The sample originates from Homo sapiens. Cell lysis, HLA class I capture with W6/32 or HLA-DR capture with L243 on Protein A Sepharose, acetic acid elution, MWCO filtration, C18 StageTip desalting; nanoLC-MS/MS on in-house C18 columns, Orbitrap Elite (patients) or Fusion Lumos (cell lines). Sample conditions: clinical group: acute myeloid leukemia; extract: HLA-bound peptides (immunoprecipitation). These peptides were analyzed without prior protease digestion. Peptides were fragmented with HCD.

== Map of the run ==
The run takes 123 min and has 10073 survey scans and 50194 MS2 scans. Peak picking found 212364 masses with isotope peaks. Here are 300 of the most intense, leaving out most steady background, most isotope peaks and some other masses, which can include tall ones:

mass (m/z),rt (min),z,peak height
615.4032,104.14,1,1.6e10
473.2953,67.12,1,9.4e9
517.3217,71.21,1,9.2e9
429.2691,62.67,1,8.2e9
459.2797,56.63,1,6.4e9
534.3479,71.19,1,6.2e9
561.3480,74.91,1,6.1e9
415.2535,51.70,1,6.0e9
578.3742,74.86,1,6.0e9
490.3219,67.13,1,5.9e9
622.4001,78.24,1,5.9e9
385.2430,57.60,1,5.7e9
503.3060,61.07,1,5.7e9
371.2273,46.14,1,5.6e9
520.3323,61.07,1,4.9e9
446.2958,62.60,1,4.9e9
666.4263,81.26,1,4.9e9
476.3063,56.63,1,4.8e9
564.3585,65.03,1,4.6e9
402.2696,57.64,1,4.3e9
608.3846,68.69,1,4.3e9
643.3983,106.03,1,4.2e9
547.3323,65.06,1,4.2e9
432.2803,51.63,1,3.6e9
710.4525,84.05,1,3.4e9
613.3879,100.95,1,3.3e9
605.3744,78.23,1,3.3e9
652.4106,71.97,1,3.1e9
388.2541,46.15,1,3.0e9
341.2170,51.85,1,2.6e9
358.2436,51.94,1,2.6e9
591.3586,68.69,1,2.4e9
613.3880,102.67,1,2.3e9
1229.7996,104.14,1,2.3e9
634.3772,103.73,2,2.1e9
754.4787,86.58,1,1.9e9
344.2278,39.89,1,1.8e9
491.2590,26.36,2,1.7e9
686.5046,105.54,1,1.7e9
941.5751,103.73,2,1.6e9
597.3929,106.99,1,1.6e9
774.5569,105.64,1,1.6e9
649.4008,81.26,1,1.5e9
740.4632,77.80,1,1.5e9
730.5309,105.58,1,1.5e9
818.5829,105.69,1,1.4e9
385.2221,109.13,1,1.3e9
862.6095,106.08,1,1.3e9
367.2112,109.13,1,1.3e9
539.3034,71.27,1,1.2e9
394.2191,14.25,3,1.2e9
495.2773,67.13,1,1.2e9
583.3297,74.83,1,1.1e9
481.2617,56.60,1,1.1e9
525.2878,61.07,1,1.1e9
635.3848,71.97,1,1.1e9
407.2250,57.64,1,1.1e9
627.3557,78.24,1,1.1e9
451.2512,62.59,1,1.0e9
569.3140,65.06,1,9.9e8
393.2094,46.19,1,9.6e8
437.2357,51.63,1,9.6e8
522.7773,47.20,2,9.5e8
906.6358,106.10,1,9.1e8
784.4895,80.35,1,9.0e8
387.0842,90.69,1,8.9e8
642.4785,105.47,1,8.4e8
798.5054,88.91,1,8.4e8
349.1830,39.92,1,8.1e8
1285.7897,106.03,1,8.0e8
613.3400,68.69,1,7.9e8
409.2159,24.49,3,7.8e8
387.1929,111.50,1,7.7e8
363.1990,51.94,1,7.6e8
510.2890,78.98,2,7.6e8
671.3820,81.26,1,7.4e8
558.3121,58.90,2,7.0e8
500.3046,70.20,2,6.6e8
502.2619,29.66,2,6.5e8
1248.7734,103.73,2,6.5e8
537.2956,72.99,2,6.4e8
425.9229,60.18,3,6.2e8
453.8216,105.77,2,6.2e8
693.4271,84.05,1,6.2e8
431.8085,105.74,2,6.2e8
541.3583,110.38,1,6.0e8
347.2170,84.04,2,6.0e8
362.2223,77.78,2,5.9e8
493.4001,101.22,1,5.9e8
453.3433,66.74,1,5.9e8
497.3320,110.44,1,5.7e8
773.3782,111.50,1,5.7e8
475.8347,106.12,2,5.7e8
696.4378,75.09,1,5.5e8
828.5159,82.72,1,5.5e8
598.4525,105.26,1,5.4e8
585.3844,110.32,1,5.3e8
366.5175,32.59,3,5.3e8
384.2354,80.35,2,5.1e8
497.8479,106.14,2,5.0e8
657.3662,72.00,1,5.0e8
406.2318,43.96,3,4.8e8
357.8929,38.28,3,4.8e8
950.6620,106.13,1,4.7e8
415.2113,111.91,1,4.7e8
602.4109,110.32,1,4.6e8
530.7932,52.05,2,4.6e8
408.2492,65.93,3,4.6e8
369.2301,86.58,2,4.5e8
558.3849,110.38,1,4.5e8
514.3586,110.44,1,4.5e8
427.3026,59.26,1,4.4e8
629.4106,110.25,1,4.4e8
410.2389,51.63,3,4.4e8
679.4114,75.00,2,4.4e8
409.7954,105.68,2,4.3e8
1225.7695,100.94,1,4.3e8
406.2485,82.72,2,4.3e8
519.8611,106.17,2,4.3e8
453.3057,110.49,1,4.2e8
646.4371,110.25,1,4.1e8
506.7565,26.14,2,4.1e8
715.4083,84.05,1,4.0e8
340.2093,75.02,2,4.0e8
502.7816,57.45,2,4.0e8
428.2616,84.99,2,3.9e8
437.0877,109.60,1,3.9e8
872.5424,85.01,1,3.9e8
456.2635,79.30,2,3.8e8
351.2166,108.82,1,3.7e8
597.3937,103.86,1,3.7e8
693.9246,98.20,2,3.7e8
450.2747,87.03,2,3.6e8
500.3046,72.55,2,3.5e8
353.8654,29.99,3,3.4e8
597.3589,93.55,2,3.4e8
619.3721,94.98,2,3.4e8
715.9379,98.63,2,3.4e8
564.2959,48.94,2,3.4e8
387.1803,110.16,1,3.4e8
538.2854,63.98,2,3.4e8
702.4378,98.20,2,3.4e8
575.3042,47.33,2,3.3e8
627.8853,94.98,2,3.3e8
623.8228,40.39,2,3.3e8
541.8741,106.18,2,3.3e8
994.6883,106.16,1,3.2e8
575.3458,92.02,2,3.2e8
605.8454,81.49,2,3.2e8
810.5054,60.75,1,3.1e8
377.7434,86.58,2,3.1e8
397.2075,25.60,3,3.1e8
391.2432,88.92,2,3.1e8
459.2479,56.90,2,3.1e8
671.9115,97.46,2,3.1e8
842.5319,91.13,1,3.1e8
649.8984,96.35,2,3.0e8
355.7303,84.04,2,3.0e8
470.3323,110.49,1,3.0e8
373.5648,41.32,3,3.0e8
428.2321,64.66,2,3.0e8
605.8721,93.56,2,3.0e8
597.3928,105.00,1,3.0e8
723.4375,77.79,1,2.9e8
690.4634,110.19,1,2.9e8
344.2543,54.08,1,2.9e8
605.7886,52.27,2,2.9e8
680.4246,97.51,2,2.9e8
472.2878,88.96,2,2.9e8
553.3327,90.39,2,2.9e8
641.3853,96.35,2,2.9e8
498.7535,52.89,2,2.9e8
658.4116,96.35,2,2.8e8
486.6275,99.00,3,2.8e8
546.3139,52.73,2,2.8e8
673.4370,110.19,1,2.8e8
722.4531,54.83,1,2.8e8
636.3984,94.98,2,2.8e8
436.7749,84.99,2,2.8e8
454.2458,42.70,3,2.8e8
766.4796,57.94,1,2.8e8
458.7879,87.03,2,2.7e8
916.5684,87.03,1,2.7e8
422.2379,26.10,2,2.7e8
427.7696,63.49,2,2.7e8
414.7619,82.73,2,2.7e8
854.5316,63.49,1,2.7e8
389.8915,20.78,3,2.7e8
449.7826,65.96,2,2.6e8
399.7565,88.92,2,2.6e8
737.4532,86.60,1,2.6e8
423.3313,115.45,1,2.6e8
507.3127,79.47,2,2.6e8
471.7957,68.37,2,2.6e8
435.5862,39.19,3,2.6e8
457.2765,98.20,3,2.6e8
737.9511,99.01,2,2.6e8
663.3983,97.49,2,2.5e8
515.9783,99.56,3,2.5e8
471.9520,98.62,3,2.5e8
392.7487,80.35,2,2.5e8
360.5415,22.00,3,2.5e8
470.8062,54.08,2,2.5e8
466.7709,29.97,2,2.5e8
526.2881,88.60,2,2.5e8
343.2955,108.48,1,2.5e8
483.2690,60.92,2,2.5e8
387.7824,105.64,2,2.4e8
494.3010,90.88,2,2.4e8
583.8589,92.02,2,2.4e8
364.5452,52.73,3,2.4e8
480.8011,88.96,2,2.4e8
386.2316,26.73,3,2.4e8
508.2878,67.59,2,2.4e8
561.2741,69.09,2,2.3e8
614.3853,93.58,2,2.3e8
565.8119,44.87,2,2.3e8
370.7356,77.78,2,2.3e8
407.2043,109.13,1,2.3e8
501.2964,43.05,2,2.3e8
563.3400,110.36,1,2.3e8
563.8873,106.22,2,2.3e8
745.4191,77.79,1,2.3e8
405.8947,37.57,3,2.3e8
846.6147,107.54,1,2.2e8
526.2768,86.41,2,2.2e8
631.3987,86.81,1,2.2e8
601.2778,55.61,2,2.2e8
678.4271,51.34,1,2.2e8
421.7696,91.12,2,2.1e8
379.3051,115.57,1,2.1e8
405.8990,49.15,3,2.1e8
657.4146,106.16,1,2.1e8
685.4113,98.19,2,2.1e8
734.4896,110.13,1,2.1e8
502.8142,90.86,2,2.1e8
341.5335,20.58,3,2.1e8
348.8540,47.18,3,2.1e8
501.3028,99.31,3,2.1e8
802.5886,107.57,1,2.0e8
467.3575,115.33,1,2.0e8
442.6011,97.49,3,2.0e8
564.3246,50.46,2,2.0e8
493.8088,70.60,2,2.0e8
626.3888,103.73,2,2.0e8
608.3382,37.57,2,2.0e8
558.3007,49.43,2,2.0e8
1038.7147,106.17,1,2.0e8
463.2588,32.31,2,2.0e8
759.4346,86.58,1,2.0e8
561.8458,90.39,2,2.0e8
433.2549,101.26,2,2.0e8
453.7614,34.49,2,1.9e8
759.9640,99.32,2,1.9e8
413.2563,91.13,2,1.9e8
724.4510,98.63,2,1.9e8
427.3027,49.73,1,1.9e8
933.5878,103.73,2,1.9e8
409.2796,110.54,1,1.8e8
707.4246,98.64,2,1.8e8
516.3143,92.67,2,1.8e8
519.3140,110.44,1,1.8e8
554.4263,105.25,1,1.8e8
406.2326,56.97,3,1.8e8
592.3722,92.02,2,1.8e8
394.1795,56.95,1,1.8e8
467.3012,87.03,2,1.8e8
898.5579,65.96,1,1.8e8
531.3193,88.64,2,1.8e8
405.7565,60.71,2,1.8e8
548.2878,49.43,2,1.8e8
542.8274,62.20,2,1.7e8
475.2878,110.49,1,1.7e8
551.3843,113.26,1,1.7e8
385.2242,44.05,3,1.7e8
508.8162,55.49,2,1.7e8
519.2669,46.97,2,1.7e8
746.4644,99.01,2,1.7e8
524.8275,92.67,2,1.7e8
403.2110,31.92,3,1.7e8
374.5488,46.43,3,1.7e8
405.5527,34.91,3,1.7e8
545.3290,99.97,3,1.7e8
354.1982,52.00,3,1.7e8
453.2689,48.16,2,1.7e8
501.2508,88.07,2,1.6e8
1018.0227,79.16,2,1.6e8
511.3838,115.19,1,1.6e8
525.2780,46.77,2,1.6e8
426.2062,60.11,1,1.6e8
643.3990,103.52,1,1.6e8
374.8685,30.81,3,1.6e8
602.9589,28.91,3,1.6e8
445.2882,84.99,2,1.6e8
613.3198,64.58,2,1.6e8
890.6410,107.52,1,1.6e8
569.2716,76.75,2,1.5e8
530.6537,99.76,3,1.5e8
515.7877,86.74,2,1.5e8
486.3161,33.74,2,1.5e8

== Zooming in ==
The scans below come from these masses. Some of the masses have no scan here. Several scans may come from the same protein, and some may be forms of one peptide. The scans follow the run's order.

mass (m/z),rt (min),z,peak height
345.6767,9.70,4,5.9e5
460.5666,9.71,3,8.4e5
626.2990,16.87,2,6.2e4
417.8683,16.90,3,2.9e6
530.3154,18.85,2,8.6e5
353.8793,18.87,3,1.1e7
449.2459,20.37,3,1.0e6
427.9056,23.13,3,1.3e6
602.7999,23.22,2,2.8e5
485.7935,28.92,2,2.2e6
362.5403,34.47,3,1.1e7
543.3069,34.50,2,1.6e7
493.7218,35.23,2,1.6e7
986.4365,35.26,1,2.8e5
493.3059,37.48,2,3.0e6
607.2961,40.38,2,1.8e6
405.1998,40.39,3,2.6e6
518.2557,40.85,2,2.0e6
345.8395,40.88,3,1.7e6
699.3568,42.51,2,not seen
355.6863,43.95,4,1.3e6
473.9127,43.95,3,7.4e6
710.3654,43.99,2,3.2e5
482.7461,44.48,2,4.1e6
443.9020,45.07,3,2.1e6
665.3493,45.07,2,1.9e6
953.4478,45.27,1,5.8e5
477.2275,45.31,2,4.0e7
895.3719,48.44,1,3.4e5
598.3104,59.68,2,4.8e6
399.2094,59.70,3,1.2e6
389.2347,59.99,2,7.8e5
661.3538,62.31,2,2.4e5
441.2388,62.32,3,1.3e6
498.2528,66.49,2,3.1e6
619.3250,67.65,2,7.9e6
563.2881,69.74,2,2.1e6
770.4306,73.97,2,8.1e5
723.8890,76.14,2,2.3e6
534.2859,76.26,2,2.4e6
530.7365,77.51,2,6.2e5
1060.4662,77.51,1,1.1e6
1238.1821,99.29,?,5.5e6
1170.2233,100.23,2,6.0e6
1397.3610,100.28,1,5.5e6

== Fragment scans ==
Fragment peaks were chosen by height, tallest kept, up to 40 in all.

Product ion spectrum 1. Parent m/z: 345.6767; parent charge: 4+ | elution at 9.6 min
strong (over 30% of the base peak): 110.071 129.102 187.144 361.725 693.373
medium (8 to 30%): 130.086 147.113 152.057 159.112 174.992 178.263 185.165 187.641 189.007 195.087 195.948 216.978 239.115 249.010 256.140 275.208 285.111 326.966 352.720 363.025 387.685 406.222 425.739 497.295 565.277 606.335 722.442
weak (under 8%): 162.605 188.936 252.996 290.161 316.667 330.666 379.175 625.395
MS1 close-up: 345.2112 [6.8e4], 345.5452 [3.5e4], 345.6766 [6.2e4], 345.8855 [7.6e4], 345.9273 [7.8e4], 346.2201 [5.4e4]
Sequences that fit: {"HTINGHNCEVKK": "99%"}
From: Heterogeneous nuclear ribonucleoprotein A3 (HNRNPA3, P51991)
Peak annotations: 110.071 imm H; 129.102 y1-H2O; 130.086 y1-NH3; 147.113 y1; 187.641 y3^2; 239.115 b2; 275.208 y2; 330.666 b6^2; 379.175 b7-NH3^2; 387.685 b7^2; 606.335 y5

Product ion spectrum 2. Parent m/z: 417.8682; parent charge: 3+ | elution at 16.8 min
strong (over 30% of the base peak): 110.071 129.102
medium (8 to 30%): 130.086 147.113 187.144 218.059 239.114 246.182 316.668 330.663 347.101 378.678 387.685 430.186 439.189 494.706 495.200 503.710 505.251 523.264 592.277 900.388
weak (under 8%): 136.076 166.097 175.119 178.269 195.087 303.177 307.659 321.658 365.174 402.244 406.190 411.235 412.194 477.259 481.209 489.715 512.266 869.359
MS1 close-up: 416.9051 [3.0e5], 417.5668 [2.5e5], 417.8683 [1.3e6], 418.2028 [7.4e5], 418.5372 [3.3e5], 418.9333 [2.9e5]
Against scan 1, the neutral mass is about 128.09 Da lighter. Recurring here: that scan's b2, b6^2, b7^2 and y1.
Sequences that fit: {"HTINGHNCEVK": "99%"}
From: Heterogeneous nuclear ribonucleoprotein A3 (HNRNPA3, P51991)
Peak annotations: 110.071 imm H; 129.102 y1-H2O; 130.086 y1-NH3; 147.113 y1; 195.087 internal GH; 218.059 internal NC; 239.114 b2; 246.182 y2; 321.658 b6-H2O^2; 330.663 b6^2; 347.101 internal NCE; 365.174 y6^2; 378.678 b7-H2O^2; 387.685 b7^2; 412.194 p-NH3^3; 430.186 b8-H2O^2; 439.189 b8^2; 494.706 b9-H2O^2; 495.200 b9-NH3^2; 503.710 b9^2; 505.251 b5-H2O; 523.264 b5; 592.277 y5; 900.388 y8

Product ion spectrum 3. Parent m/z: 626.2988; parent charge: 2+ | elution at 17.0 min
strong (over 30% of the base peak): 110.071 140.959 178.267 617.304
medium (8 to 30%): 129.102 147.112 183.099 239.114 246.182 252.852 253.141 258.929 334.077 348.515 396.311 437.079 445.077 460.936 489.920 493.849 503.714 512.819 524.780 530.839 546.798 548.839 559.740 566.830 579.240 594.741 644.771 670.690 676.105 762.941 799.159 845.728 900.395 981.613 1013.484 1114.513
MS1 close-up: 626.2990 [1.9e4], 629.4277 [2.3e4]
Same neutral mass as scan 2, in a different charge state and at about the same time. Recurring here: scan 2's b2, b9^2, y1, y2 and y8.
Sequences that fit: {"HTINGHNCEVK": "99%"}
From: Heterogeneous nuclear ribonucleoprotein A3 (HNRNPA3, P51991)
Peak annotations: 110.071 imm H; 129.102 y1-H2O; 147.112 y1; 239.114 b2; 246.182 y2; 503.714 b9^2; 617.304 p-H2O^2; 900.395 y8; 1013.484 y9; 1114.513 y10

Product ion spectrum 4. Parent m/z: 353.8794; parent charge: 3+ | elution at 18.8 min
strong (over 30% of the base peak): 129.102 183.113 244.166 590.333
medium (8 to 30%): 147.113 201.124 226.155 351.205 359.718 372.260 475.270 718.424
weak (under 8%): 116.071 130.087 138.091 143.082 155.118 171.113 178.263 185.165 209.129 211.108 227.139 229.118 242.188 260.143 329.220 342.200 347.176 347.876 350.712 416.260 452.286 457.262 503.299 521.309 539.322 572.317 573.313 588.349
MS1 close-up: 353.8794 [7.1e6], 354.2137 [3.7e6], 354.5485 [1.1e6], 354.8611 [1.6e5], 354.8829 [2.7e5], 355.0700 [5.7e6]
Sequences that fit: {"EVIKSMKPK": "99%"}
From: Exosome complex component RRP43 (EXOSC8, Q96B26)
Peak annotations: 129.102 y1-H2O; 130.087 y1-NH3; 147.113 y1; 201.124 a2; 211.108 b2-H2O; 226.155 y2-H2O; 227.139 y2-NH3; 229.118 b2; 242.188 internal IK; 244.166 y2; 260.143 internal MK; 329.220 internal IKS; 342.200 b3; 347.176 internal KSM; 347.876 p-H2O^3; 350.712 y6-H2O^2; 351.205 y6-NH3^2; 359.718 y6^2; 372.260 y3; 416.260 y7^2; 452.286 b4-H2O; 457.262 b8^2; 475.270 internal KSMK; 503.299 y4; 539.322 b5-H2O; 572.317 y5-H2O; 590.333 y5; 718.424 y6

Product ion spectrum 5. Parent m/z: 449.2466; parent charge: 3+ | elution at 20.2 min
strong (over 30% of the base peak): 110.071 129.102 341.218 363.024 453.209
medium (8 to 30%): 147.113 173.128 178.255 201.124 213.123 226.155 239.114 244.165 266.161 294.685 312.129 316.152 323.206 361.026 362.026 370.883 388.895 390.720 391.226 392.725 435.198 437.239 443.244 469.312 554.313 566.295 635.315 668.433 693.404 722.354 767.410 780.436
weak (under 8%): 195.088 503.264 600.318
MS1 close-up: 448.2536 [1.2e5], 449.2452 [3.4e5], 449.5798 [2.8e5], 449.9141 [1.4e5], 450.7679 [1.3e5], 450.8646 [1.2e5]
Sequences that fit: {"HTVDISSHKPPK": "99%"}
From: Ras-related protein Rab-20 (RAB20, Q9NX57)
Peak annotations: 110.071 imm H; 129.102 y1-H2O; 147.113 y1; 173.128 internal TV-CO; 201.124 internal TV; 226.155 y2-H2O; 239.114 b2; 244.165 y2; 266.161 internal HK; 312.129 internal SSH; 316.152 internal TVD; 323.206 y3-H2O; 341.218 y3; 390.720 y7^2; 435.198 b4-H2O; 443.244 p-H2O^3; 453.209 b4; 469.312 y4; 503.264 b9^2; 554.313 y10^2; 566.295 b5; 600.318 b11^2; 635.315 b6-H2O; 693.404 y6; 722.354 b7-H2O; 780.436 y7

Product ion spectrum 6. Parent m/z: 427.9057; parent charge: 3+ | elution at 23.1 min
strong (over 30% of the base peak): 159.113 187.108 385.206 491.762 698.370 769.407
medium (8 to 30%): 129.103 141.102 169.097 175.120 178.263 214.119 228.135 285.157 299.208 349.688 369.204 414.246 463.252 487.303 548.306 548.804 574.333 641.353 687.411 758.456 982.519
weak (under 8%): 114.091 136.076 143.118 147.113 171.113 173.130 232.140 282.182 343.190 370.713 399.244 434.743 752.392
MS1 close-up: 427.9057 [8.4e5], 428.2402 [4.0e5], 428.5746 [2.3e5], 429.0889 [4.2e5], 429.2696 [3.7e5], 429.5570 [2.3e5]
Sequences that fit: {"SVIGGVAGGSKHGR": "99%"}
From: Puromycin-sensitive aminopeptidase (NPEPPS, P55786)
Peak annotations: 143.118 internal IG-CO; 159.113 a2; 169.097 b2-H2O; 171.113 internal IG; 175.120 y1; 187.108 b2; 214.119 internal GGV; 228.135 internal IGG; 232.140 y2; 282.182 b3-H2O; 285.157 internal GGVA; 349.688 y7^2; 369.204 y3; 385.206 y8^2; 434.743 y9^2; 463.252 y10^2; 491.762 y11^2; 548.306 y12^2; 548.804 y12^2+i; 641.353 b8; 769.407 y8; 982.519 y11

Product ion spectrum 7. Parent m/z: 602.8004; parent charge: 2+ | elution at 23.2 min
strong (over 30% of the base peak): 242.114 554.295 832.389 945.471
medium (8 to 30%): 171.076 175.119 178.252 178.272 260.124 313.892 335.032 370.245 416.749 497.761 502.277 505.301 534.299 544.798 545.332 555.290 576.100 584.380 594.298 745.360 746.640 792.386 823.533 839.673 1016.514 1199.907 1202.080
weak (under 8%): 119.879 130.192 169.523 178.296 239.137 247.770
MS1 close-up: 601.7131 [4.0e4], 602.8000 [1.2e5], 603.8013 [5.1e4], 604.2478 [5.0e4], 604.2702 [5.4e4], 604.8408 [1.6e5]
Sequences that fit: {"STALSNEQQAR": "99%"}
From: Nucleoprotein TPR (TPR, P12270)
Peak annotations: 171.076 b2-H2O; 175.119 y1; 242.114 b3-H2O; 260.124 b3; 502.277 y4; 745.360 y6; 832.389 y7; 945.471 y8; 1016.514 y9

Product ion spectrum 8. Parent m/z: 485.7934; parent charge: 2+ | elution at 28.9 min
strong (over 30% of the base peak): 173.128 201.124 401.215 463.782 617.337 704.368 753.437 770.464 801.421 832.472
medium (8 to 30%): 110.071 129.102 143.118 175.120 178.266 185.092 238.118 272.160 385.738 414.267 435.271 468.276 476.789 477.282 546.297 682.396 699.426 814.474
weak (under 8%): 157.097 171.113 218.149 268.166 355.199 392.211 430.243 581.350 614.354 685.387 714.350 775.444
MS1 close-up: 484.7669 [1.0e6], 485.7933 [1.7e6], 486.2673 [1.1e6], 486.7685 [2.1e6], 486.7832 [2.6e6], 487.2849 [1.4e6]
Sequences that fit: {"TVATLPRGR": "99%"}
From: Cytohesin-interacting protein (CYTIP, O60759)
Peak annotations: 173.128 a2; 175.120 y1; 201.124 b2; 272.160 b3; 355.199 b4-H2O; 385.738 y7^2; 435.271 y8^2; 476.789 p-H2O^2; 477.282 p-NH3^2; 581.350 y5-NH3; 682.396 y6-NH3; 699.426 y6; 753.437 y7-NH3; 770.464 y7

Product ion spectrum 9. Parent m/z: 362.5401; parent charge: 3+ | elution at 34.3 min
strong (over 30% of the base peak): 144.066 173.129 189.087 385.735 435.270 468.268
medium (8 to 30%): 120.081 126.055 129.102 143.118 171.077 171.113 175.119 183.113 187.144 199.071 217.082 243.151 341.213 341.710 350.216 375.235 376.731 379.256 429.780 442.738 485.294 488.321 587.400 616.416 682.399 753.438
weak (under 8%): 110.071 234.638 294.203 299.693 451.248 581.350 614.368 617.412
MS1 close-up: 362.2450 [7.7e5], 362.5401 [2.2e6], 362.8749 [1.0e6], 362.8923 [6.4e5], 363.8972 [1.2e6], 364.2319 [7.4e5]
Relative to scan 8, the neutral mass is about 115.03 Da heavier. The peaks in common include that scan's y1, y7^2 and y8^2.
Sequences that fit: {"DTVATLPRGR": "99%"}
From: Cytohesin-interacting protein (CYTIP, O60759)
Peak annotations: 143.118 internal VA-CO; 171.113 internal VA; 175.119 y1; 189.087 a2; 199.071 b2-H2O; 217.082 b2; 234.638 y4-NH3^2; 243.151 y4^2; 299.693 y5^2; 341.213 y6-H2O^2; 350.216 y6^2; 376.731 y7-H2O^2; 385.735 y7^2; 435.270 y8^2; 468.268 y4-NH3; 485.294 y4; 581.350 y5-NH3; 682.399 y6-NH3; 753.438 y7-NH3

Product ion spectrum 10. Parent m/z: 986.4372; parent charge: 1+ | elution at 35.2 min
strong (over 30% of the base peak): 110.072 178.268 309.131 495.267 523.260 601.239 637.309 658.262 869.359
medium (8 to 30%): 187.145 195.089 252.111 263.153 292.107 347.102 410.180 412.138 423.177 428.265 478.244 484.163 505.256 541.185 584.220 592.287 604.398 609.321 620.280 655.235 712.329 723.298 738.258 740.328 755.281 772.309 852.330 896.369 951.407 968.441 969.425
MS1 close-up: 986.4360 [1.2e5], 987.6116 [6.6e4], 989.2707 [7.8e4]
Sequences that fit: {"TINGHNCEV": "99%"}
From: Heterogeneous nuclear ribonucleoprotein A3 (HNRNPA3, P51991)
Peak annotations: 110.072 imm H; 187.145 a2; 195.089 internal GH; 252.111 internal HN; 309.131 internal NGH; 347.102 internal NCE; 412.138 internal GHNC; 423.177 internal NGHN; 484.163 internal HNCE; 495.267 a5; 505.256 b5-H2O; 523.260 b5; 584.220 y5-NH3; 601.239 y5; 620.280 b6-NH3; 637.309 b6; 658.262 y6; 723.298 b7-NH3; 740.328 b7; 755.281 y7-NH3; 772.309 y7; 852.330 b8-NH3; 869.359 b8; 968.441 p-H2O; 969.425 p-NH3

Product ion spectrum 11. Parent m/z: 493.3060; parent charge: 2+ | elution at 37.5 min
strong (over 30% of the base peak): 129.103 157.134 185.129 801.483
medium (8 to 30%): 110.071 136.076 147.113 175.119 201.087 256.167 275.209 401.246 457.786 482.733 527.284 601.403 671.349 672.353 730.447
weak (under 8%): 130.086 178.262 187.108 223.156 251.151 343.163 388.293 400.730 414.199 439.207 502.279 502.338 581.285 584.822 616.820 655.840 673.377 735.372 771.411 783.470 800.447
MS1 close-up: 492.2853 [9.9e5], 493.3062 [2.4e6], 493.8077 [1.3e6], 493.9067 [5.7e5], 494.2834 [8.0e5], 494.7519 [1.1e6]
Sequences that fit: {"ALAEVNLKK": "99%"}
From: Exosome complex component RRP43 (EXOSC8, Q96B26)
Peak annotations: 129.103 y1-H2O; 130.086 y1-NH3; 147.113 y1; 157.134 a2; 185.129 b2; 201.087 internal AE; 256.167 b3; 275.209 y2; 343.163 internal EVN; 388.293 y3; 401.246 y7^2; 414.199 internal AEVN; 457.786 y8^2; 502.338 y4; 601.403 y5; 730.447 y6; 783.470 y7-H2O; 801.483 y7

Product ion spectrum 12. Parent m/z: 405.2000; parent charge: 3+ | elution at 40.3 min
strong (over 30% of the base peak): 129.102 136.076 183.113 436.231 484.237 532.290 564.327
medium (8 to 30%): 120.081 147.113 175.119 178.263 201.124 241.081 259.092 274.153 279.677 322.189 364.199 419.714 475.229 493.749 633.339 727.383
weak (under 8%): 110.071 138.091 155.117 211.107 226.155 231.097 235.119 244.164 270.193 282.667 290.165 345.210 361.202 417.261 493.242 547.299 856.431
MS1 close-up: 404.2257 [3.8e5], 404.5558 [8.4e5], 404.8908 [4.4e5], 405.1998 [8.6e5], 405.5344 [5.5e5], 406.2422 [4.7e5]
Sequences that fit: {"EVEEYKNFR": "99%"}
From: Dynamin-2 (DNM2, P50570) (or a close relative)
Peak annotations: 120.081 imm F; 136.076 imm Y; 175.119 y1; 201.124 a2; 211.107 b2-H2O; 231.097 internal EE-CO; 241.081 internal EE-H2O; 259.092 internal EE; 274.153 y4-NH3^2; 282.667 y4^2; 322.189 y2; 364.199 y5^2; 419.714 y6-H2O^2; 436.231 y3; 484.237 y7-H2O^2; 493.242 y7^2; 547.299 y4-NH3; 564.327 y4; 727.383 y5; 856.431 y6

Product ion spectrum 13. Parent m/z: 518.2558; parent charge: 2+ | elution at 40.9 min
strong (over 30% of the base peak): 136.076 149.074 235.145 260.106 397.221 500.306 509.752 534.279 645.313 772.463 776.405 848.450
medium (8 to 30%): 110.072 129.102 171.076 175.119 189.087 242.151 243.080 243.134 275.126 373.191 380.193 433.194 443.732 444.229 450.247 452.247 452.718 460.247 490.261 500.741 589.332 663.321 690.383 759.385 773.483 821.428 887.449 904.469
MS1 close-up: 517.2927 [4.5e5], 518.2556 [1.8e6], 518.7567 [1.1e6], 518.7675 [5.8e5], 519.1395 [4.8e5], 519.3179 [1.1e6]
Sequences that fit: {"MQLEHHQL": "99%"}
From: Enhancer of filamentation 1 (NEDD9, Q14511)
Peak annotations: 110.072 imm H; 242.151 y2-H2O; 243.080 b2-NH3; 243.134 y2-NH3; 260.106 b2; 275.126 internal HH; 373.191 b3; 380.193 y3-NH3; 397.221 y3; 443.732 y7-H2O^2; 534.279 y4; 645.313 y5-H2O; 663.321 y5; 759.385 y6-NH3; 776.405 y6; 904.469 y7

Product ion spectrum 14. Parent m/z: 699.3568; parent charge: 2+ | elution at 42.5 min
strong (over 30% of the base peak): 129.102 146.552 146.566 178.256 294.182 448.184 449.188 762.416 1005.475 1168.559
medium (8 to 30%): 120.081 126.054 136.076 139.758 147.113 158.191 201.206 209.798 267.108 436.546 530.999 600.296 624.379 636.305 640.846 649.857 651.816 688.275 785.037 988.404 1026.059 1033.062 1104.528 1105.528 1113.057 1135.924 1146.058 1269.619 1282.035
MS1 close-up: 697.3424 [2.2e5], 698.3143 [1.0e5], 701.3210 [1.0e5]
Sequences that fit: {"KTYNEPGSQVFK": "99%"}
From: Protein polybromo-1 (PBRM1, Q86U86)
Peak annotations: 120.081 imm F; 129.102 y1-H2O; 136.076 imm Y; 147.113 y1; 294.182 y2; 636.305 b5; 762.416 y7; 1005.475 b9; 1104.528 b10; 1105.528 b10+i; 1168.559 y10; 1269.619 y11

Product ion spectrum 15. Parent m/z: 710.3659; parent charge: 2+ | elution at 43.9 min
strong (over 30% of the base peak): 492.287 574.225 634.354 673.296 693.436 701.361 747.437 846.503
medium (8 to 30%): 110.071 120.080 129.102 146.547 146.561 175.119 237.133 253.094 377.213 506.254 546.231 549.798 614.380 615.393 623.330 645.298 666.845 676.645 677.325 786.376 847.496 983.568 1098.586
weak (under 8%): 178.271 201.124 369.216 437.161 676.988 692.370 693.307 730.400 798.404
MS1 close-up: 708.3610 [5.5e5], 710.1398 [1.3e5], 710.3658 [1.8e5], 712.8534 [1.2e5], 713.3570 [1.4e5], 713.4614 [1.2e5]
Sequences that fit: {"SSFDHVIKETTR": "99%"}
From: Mitochondrial carrier homolog 2 (MTCH2, Q9Y6C9)
Peak annotations: 110.071 imm H; 120.080 imm F; 175.119 y1; 237.133 internal HV; 253.094 internal DH; 377.213 y3; 437.161 b4; 492.287 y8^2; 506.254 y4; 546.231 a5; 549.798 y9^2; 574.225 b5; 623.330 y10^2; 634.354 y5; 645.298 a6; 666.845 y11^2; 673.296 b6; 701.361 p-H2O^2; 730.400 y6-NH3; 747.437 y6; 786.376 b7; 846.503 y7; 983.568 y8; 1098.586 y9

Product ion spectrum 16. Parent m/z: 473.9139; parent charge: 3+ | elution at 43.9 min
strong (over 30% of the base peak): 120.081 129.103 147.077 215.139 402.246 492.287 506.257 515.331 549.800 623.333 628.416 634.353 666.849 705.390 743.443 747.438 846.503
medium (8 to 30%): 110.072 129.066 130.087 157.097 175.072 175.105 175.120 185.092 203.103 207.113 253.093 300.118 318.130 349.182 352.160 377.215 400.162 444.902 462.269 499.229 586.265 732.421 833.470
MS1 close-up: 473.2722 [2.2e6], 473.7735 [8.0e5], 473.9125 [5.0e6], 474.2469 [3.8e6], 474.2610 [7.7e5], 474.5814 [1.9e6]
The same neutral mass as scan 15, in a different charge state and at about the same time. The peaks in common include that scan's y4, y5, y6, y7, y8^2, y9^2, y10^2 and y11^2.
Sequences that fit: {"SSFDHVIKETTR": "99%"}
From: Mitochondrial carrier homolog 2 (MTCH2, Q9Y6C9)
Peak annotations: 110.072 imm H; 120.081 imm F; 147.077 a2; 175.072 b2; 175.120 y1; 185.092 internal TT-H2O; 203.103 internal TT; 253.093 internal DH; 352.160 internal DHV; 377.215 y3; 400.162 internal FDH; 444.902 y11^3; 492.287 y8^2; 499.229 internal FDHV; 506.257 y4; 549.800 y9^2; 623.333 y10^2; 634.353 y5; 666.849 y11^2; 747.438 y6; 846.503 y7

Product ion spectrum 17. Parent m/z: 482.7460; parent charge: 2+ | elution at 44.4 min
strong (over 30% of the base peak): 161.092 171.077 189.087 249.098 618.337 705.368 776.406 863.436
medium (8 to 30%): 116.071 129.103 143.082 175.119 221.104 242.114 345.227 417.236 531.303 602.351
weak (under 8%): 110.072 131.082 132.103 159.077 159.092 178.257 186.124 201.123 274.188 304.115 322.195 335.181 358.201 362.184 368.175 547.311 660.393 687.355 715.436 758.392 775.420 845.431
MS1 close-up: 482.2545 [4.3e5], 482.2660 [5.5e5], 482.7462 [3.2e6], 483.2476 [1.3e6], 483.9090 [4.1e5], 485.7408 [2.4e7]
Sequences that fit: {"TSASSWAVR": "99%"}
From: Protein SCAF11 (SCAF11, Q99590)
Peak annotations: 131.082 internal SA-CO; 159.077 internal SA; 159.092 imm W; 161.092 a2; 171.077 b2-H2O; 175.119 y1; 189.087 b2; 242.114 b3-H2O; 274.188 y2; 345.227 y3; 531.303 y4; 618.337 y5; 687.355 y6-H2O; 705.368 y6; 758.392 y7-H2O; 776.406 y7; 845.431 y8-H2O; 863.436 y8

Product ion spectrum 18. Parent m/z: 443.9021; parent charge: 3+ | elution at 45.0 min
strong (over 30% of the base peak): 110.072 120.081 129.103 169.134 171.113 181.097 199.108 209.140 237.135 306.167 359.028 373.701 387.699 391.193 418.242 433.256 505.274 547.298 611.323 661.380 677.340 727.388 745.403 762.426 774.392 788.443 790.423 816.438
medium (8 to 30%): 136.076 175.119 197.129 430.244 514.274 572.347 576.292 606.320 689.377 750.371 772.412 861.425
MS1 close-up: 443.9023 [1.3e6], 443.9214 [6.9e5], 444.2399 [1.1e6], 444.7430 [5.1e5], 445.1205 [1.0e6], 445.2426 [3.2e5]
Sequences that fit: {"HVPVFGSTSGSVR": "99%"}
From: Nucleoprotein TPR (TPR, P12270)
Peak annotations: 110.072 imm H; 120.081 imm F; 175.119 y1; 209.140 a2; 237.135 b2; 418.242 y4; 433.256 b4; 505.274 y5; 606.320 y6; 750.371 y8

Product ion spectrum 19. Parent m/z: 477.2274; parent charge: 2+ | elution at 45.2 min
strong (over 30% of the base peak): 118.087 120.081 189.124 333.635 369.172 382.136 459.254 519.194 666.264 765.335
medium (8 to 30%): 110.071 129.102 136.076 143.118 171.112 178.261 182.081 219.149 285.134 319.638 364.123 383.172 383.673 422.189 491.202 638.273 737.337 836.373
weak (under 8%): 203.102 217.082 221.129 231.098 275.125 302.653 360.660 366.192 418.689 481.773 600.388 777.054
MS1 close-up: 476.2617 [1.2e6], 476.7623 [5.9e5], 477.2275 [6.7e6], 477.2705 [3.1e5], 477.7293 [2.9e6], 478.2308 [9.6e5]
Sequences that fit: {"DEHHFVAV": "99%"}
From: L-aminoadipate-semialdehyde dehydrogenase-phosphopantetheinyl transferase (AASDHPPT, Q9NRN7)
Peak annotations: 110.071 imm H; 118.087 y1; 120.081 imm F; 171.112 y2-H2O; 189.124 y2; 217.082 a2; 275.125 internal HH; 285.134 internal HF; 333.635 b5^2; 364.123 b3-H2O; 382.136 b3; 383.172 b6^2; 418.689 b7^2; 491.202 a4; 519.194 b4; 638.273 a5; 666.264 b5; 737.337 a6; 765.335 b6; 836.373 b7

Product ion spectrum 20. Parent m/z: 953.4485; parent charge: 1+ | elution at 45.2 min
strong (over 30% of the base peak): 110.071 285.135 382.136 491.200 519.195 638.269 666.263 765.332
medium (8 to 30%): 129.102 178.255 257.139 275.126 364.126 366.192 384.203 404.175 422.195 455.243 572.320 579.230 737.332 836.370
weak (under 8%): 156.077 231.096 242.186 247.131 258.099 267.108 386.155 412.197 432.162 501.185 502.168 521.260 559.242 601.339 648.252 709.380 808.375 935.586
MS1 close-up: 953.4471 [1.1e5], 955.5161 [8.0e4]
Same neutral mass as scan 19, in a different charge state and at about the same time. Shared peaks include scan 19's b3, b4, b5, b6 and b7.
Sequences that fit: {"DEHHFVAV": "99%"}
From: L-aminoadipate-semialdehyde dehydrogenase-phosphopantetheinyl transferase (AASDHPPT, Q9NRN7)
Peak annotations: 110.071 imm H; 247.131 internal HH-CO; 257.139 internal HF-CO; 267.108 internal EH; 275.126 internal HH; 285.135 internal HF; 382.136 b3; 384.203 internal HFV; 422.195 internal HHF; 455.243 internal HFVA; 491.200 a4; 501.185 b4-H2O; 519.195 b4; 521.260 internal HHFV; 572.320 y5; 638.269 a5; 648.252 b5-H2O; 666.263 b5; 709.380 y6; 737.332 a6; 765.332 b6; 808.375 a7; 836.370 b7

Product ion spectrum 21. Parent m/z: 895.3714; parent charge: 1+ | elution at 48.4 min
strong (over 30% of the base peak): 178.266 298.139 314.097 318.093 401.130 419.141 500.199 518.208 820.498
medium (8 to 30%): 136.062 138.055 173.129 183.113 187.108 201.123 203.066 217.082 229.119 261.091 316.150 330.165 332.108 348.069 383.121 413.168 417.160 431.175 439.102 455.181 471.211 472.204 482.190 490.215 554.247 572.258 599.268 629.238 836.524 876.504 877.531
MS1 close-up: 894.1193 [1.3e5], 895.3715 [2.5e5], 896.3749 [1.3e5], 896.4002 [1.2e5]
Sequences that fit: {"VSDDTVEM": "85%", "something unlisted": "15%"}
From: Nucleoprotein TPR (TPR, P12270)
Peak annotations: 187.108 b2; 261.091 y2-H2O; 417.160 b4; 490.215 a5; 500.199 b5-H2O; 518.208 b5; 599.268 b6-H2O

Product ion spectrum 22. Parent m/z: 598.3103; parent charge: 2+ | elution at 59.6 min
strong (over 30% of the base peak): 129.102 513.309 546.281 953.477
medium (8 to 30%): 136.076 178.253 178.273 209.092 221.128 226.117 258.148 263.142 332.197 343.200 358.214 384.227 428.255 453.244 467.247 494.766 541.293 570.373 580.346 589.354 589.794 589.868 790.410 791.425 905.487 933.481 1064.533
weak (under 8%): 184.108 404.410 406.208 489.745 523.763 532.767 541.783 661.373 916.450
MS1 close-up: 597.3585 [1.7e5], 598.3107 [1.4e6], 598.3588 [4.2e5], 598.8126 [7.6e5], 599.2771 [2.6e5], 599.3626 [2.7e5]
Sequences that fit: {"NKYERELML": "99%"}
From: Nucleoprotein TPR (TPR, P12270)
Peak annotations: 136.076 imm Y; 226.117 b2-NH3; 263.142 y2; 358.214 y3-H2O; 406.208 b3; 467.247 b7^2; 523.763 b8-H2O^2; 532.767 b8^2; 541.293 y8^2; 589.794 p-NH3^2; 661.373 y5; 790.410 y6; 905.487 a7; 916.450 b7-NH3; 933.481 b7; 953.477 y7; 1064.533 b8

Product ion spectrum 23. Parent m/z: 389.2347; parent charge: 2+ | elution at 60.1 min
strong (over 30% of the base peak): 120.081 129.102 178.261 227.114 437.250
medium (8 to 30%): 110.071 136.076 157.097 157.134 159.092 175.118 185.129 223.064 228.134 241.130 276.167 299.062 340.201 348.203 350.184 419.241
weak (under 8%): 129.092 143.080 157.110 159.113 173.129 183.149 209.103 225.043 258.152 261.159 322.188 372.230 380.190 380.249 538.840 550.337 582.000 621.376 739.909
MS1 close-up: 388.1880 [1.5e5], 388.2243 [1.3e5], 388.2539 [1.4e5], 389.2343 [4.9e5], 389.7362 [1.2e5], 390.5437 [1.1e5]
Sequences that fit: {"GVAIPLHA": "99%"}
From: Nucleoprotein TPR (TPR, P12270)
Peak annotations: 110.071 imm H; 129.102 a2; 157.097 b2; 157.134 internal AI-CO; 185.129 internal AI; 209.103 y2-H2O; 227.114 y2; 228.134 b3; 322.188 y3-H2O; 340.201 y3; 348.203 internal PLH; 419.241 y4-H2O; 437.250 y4; 550.337 y5; 621.376 y6

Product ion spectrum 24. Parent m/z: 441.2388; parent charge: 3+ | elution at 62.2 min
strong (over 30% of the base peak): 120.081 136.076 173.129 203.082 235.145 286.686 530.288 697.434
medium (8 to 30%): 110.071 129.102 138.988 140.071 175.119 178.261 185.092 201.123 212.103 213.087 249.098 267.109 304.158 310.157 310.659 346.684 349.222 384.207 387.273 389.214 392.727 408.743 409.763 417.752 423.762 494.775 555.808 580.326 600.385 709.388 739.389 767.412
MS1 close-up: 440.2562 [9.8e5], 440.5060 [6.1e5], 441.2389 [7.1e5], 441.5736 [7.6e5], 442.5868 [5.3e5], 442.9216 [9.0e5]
Sequences that fit: {"YVAGFPDLQRR": "99%"}
From: Exonuclease mut-7 homolog (EXD3, Q8N9H8)
Peak annotations: 120.081 imm F; 136.076 imm Y; 175.119 y1; 185.092 internal PD-CO; 213.087 internal PD; 235.145 a2; 286.686 y4^2; 384.207 y6-NH3^2; 392.727 y6^2; 494.775 y8^2; 530.288 y9^2; 767.412 y6-NH3

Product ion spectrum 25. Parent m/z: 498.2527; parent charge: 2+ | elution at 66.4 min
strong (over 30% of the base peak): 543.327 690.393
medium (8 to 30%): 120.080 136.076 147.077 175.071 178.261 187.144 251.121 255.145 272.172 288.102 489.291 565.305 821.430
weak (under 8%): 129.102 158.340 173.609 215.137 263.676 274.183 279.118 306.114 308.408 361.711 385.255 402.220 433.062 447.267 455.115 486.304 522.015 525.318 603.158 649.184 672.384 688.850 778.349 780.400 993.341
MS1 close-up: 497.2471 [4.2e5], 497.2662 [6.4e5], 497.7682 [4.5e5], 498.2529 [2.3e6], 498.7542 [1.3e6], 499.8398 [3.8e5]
Sequences that fit: {"SSMFGTLPR": "99%"}
From: Cytohesin-interacting protein (CYTIP, O60759)
Peak annotations: 120.080 imm F; 147.077 a2; 175.071 b2; 187.144 internal TL-CO; 215.137 internal TL; 251.121 internal MF-CO; 255.145 y2-NH3; 272.172 y2; 279.118 internal MF; 288.102 b3-H2O; 306.114 b3; 385.255 y3; 402.220 y7-H2O^2; 486.304 y4; 525.318 y5-H2O; 543.327 y5; 672.384 y6-H2O; 690.393 y6; 821.430 y7

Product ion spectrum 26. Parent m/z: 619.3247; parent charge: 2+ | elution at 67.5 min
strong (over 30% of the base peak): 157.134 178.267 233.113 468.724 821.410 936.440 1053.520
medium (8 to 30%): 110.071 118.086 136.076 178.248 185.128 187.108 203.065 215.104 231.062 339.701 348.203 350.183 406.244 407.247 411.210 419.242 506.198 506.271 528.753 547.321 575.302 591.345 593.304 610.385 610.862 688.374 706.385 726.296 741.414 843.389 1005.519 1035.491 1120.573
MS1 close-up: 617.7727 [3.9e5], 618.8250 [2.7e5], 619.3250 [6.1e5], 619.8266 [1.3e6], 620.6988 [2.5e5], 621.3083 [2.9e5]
Sequences that fit: {"AIPLHASSLDDV": "90%"}
From: Nucleoprotein TPR (TPR, P12270)
Peak annotations: 110.071 imm H; 118.086 y1; 157.134 a2; 185.128 b2; 215.104 y2-H2O; 233.113 y2; 348.203 internal PLH; 419.242 internal PLHA; 506.271 internal PLHAS; 593.304 internal PLHASS; 843.389 y8; 1053.520 y10; 1120.573 b11

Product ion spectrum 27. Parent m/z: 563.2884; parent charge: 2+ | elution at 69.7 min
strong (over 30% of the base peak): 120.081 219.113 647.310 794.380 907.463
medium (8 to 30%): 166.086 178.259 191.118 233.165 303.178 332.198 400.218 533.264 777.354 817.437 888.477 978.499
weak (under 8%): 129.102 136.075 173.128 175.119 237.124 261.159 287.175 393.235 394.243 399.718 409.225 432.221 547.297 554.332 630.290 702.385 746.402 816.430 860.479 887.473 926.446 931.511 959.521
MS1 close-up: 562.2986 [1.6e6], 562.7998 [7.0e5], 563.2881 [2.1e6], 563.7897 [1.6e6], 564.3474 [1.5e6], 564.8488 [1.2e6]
Sequences that fit: {"FAIFNTEQR": "50%", "FALFNTEQR": "50%"}
The I/L forms fit the peaks equally well.
From: Dynamin-2 (DNM2, P50570) (or a close relative)
Peak annotations for the first candidate: 120.081 imm F; 175.119 y1; 191.118 a2; 219.113 b2; 233.165 internal IF-CO; 261.159 internal IF; 303.178 y2; 332.198 b3; 432.221 y3; 533.264 y4; 630.290 y5-NH3; 647.310 y5; 777.354 y6-NH3; 794.380 y6; 907.463 y7; 978.499 y8

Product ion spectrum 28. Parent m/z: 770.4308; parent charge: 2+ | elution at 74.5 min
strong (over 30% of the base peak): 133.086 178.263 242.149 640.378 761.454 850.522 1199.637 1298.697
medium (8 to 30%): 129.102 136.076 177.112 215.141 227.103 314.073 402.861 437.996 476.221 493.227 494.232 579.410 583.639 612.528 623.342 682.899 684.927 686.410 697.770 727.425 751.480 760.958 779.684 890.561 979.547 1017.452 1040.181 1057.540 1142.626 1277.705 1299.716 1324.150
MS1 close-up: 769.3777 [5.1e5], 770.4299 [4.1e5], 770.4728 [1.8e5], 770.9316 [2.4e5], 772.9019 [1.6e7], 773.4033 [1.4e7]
Sequences that fit: {"IQVGYEPLPPTIGR": "90%"}
From: Mitochondrial carrier homolog 2 (MTCH2, Q9Y6C9)
Peak annotations: 136.076 imm Y; 242.149 b2; 623.342 y6-NH3; 640.378 y6; 850.522 y8; 979.547 y9; 1142.626 y10; 1199.637 y11; 1298.697 y12

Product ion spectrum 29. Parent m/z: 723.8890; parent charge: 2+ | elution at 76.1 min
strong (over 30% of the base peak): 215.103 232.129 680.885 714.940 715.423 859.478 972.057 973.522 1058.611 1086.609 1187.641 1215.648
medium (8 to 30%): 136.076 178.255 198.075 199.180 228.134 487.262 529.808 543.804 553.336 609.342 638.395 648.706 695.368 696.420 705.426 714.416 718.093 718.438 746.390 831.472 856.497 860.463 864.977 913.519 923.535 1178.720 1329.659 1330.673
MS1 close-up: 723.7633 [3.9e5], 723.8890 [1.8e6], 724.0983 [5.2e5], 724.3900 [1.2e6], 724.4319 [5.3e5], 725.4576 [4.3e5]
Sequences that fit: {"LNIRQAYNLENV": "99%"}
From: Protein polybromo-1 (PBRM1, Q86U86)
Peak annotations: 136.076 imm Y; 215.103 y2-NH3; 228.134 b2; 232.129 y2; 487.262 b8^2; 543.804 b9^2; 696.420 b6; 859.478 b7; 973.522 b8; 1058.611 a9; 1086.609 b9; 1215.648 b10

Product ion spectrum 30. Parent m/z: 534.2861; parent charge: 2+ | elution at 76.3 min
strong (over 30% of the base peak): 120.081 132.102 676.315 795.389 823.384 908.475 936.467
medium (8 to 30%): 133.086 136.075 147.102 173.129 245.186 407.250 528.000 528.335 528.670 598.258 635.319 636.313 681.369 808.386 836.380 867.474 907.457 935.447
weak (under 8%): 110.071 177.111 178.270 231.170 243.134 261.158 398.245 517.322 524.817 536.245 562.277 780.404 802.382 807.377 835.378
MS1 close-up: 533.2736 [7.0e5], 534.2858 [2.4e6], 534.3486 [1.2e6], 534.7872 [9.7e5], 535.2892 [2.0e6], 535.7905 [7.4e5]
Sequences that fit: {"NRYQGGFLI": "98%"}
From: Puromycin-sensitive aminopeptidase (NPEPPS, P55786)
Peak annotations: 120.081 imm F; 132.102 y1; 136.075 imm Y; 245.186 y2; 261.158 internal FL; 562.277 b4; 676.315 b6; 780.404 y7-NH3; 795.389 a7; 823.384 b7; 908.475 a8; 936.467 b8

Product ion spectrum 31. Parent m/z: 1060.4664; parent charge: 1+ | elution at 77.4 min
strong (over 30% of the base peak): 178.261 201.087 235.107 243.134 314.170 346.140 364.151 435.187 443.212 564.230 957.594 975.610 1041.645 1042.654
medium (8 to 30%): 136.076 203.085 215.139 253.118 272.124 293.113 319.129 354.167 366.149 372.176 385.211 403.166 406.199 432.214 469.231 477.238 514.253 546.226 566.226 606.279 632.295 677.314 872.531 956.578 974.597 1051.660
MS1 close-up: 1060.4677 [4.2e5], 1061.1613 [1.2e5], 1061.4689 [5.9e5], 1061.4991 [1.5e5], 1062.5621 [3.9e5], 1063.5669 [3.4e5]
Sequences that fit: {"AEIEYAMAY": "99%"}
From: Myeloid-derived growth factor (MYDGF, Q969H8)
Peak annotations: 136.076 imm Y; 201.087 b2; 235.107 y2-H2O; 253.118 y2; 314.170 b3; 346.140 internal EYA-H2O; 354.167 internal EIE-H2O; 364.151 internal EYA; 366.149 y3-H2O; 372.176 internal EIE; 406.199 internal IEY; 443.212 b4; 477.238 internal IEYA; 606.279 b5; 677.314 b6

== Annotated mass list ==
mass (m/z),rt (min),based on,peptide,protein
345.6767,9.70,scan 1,HTINGHNCEVKK,HNRNPA3
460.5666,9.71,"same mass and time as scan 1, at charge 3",HTINGHNCEVKK,HNRNPA3
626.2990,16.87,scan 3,HTINGHNCEVK,HNRNPA3
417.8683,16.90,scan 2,HTINGHNCEVK,HNRNPA3
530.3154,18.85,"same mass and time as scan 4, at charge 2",EVIKSMKPK,EXOSC8
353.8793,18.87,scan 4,EVIKSMKPK,EXOSC8
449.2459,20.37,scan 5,HTVDISSHKPPK,RAB20
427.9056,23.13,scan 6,SVIGGVAGGSKHGR,NPEPPS
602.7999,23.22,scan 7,STALSNEQQAR,TPR
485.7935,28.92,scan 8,TVATLPRGR,CYTIP
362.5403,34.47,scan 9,DTVATLPRGR,CYTIP
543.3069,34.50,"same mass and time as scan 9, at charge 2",DTVATLPRGR,CYTIP
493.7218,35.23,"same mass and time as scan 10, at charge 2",TINGHNCEV,HNRNPA3
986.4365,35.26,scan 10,TINGHNCEV,HNRNPA3
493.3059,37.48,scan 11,ALAEVNLKK,EXOSC8
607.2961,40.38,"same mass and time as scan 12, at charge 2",EVEEYKNFR,DNM2 (or a close relative)
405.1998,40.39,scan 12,EVEEYKNFR,DNM2 (or a close relative)
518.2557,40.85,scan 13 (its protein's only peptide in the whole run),MQLEHHQL,NEDD9 (rests on one peptide)
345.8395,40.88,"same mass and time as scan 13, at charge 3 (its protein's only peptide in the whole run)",MQLEHHQL,NEDD9 (rests on one peptide)
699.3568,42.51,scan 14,KTYNEPGSQVFK,PBRM1
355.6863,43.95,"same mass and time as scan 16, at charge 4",SSFDHVIKETTR,MTCH2
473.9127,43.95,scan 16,SSFDHVIKETTR,MTCH2
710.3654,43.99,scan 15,SSFDHVIKETTR,MTCH2
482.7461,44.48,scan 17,TSASSWAVR,SCAF11
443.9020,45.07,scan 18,HVPVFGSTSGSVR,TPR
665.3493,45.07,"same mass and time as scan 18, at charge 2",HVPVFGSTSGSVR,TPR
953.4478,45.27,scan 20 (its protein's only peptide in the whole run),DEHHFVAV,AASDHPPT (rests on one peptide)
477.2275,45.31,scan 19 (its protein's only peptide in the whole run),DEHHFVAV,AASDHPPT (rests on one peptide)
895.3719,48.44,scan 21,VSDDTVEM,TPR
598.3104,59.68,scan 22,NKYERELML,TPR
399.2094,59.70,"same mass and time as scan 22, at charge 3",NKYERELML,TPR
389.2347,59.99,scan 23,GVAIPLHA,TPR
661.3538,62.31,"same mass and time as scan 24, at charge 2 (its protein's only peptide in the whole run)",YVAGFPDLQRR,EXD3 (rests on one peptide)
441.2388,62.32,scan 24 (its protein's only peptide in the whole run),YVAGFPDLQRR,EXD3 (rests on one peptide)
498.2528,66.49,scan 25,SSMFGTLPR,CYTIP
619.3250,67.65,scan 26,AIPLHASSLDDV,TPR
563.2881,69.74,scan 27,FAIFNTEQR (I or L uncertain),DNM2 (or a close relative)
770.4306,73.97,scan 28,IQVGYEPLPPTIGR,MTCH2
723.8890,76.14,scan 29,LNIRQAYNLENV,PBRM1
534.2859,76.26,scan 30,NRYQGGFLI,NPEPPS
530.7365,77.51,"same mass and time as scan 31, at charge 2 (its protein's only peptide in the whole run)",AEIEYAMAY,MYDGF (rests on one peptide)
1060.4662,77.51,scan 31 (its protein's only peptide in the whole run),AEIEYAMAY,MYDGF (rests on one peptide)
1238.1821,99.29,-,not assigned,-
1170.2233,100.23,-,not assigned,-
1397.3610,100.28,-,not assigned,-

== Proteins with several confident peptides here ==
- Scans 1, 2, 3 and 10: 3 peptides of Heterogeneous nuclear ribonucleoprotein A3 (HNRNPA3, P51991). These scans cover residues 189-200 of its 378 residues.
- Scans 4 and 11: 2 peptides of Exosome complex component RRP43 (EXOSC8, Q96B26). These scans cover residues 175-183 and 268-276 of its 276 residues.
- Scans 6 and 30: 2 peptides of Puromycin-sensitive aminopeptidase (NPEPPS, P55786). These scans cover residues 811-824 and 840-848 of its 919 residues.
- Scans 7, 18, 21, 22, 23 and 26: 6 peptides of Nucleoprotein TPR (TPR, P12270). These scans cover residues 623-636, 1055-1065, 1080-1088, 1737-1749 and 1846-1853 of its 2363 residues.
- Scans 8, 9 and 25: 3 peptides of Cytohesin-interacting protein (CYTIP, O60759). These scans cover residues 47-56 and 322-330 of its 359 residues.
- Scans 12 and 27: 2 peptides of Dynamin-2 (DNM2, P50570). These scans cover residues 310-318 and 586-594 of its 870 residues. Each could also come from a close relative.
- Scans 14 and 29: 2 peptides of Protein polybromo-1 (PBRM1, Q86U86). These scans cover residues 260-271 and 1678-1689 of its 1689 residues.
- Scans 15, 16 and 28: 2 peptides of Mitochondrial carrier homolog 2 (MTCH2, Q9Y6C9). These scans cover residues 28-41 and 115-126 of its 303 residues.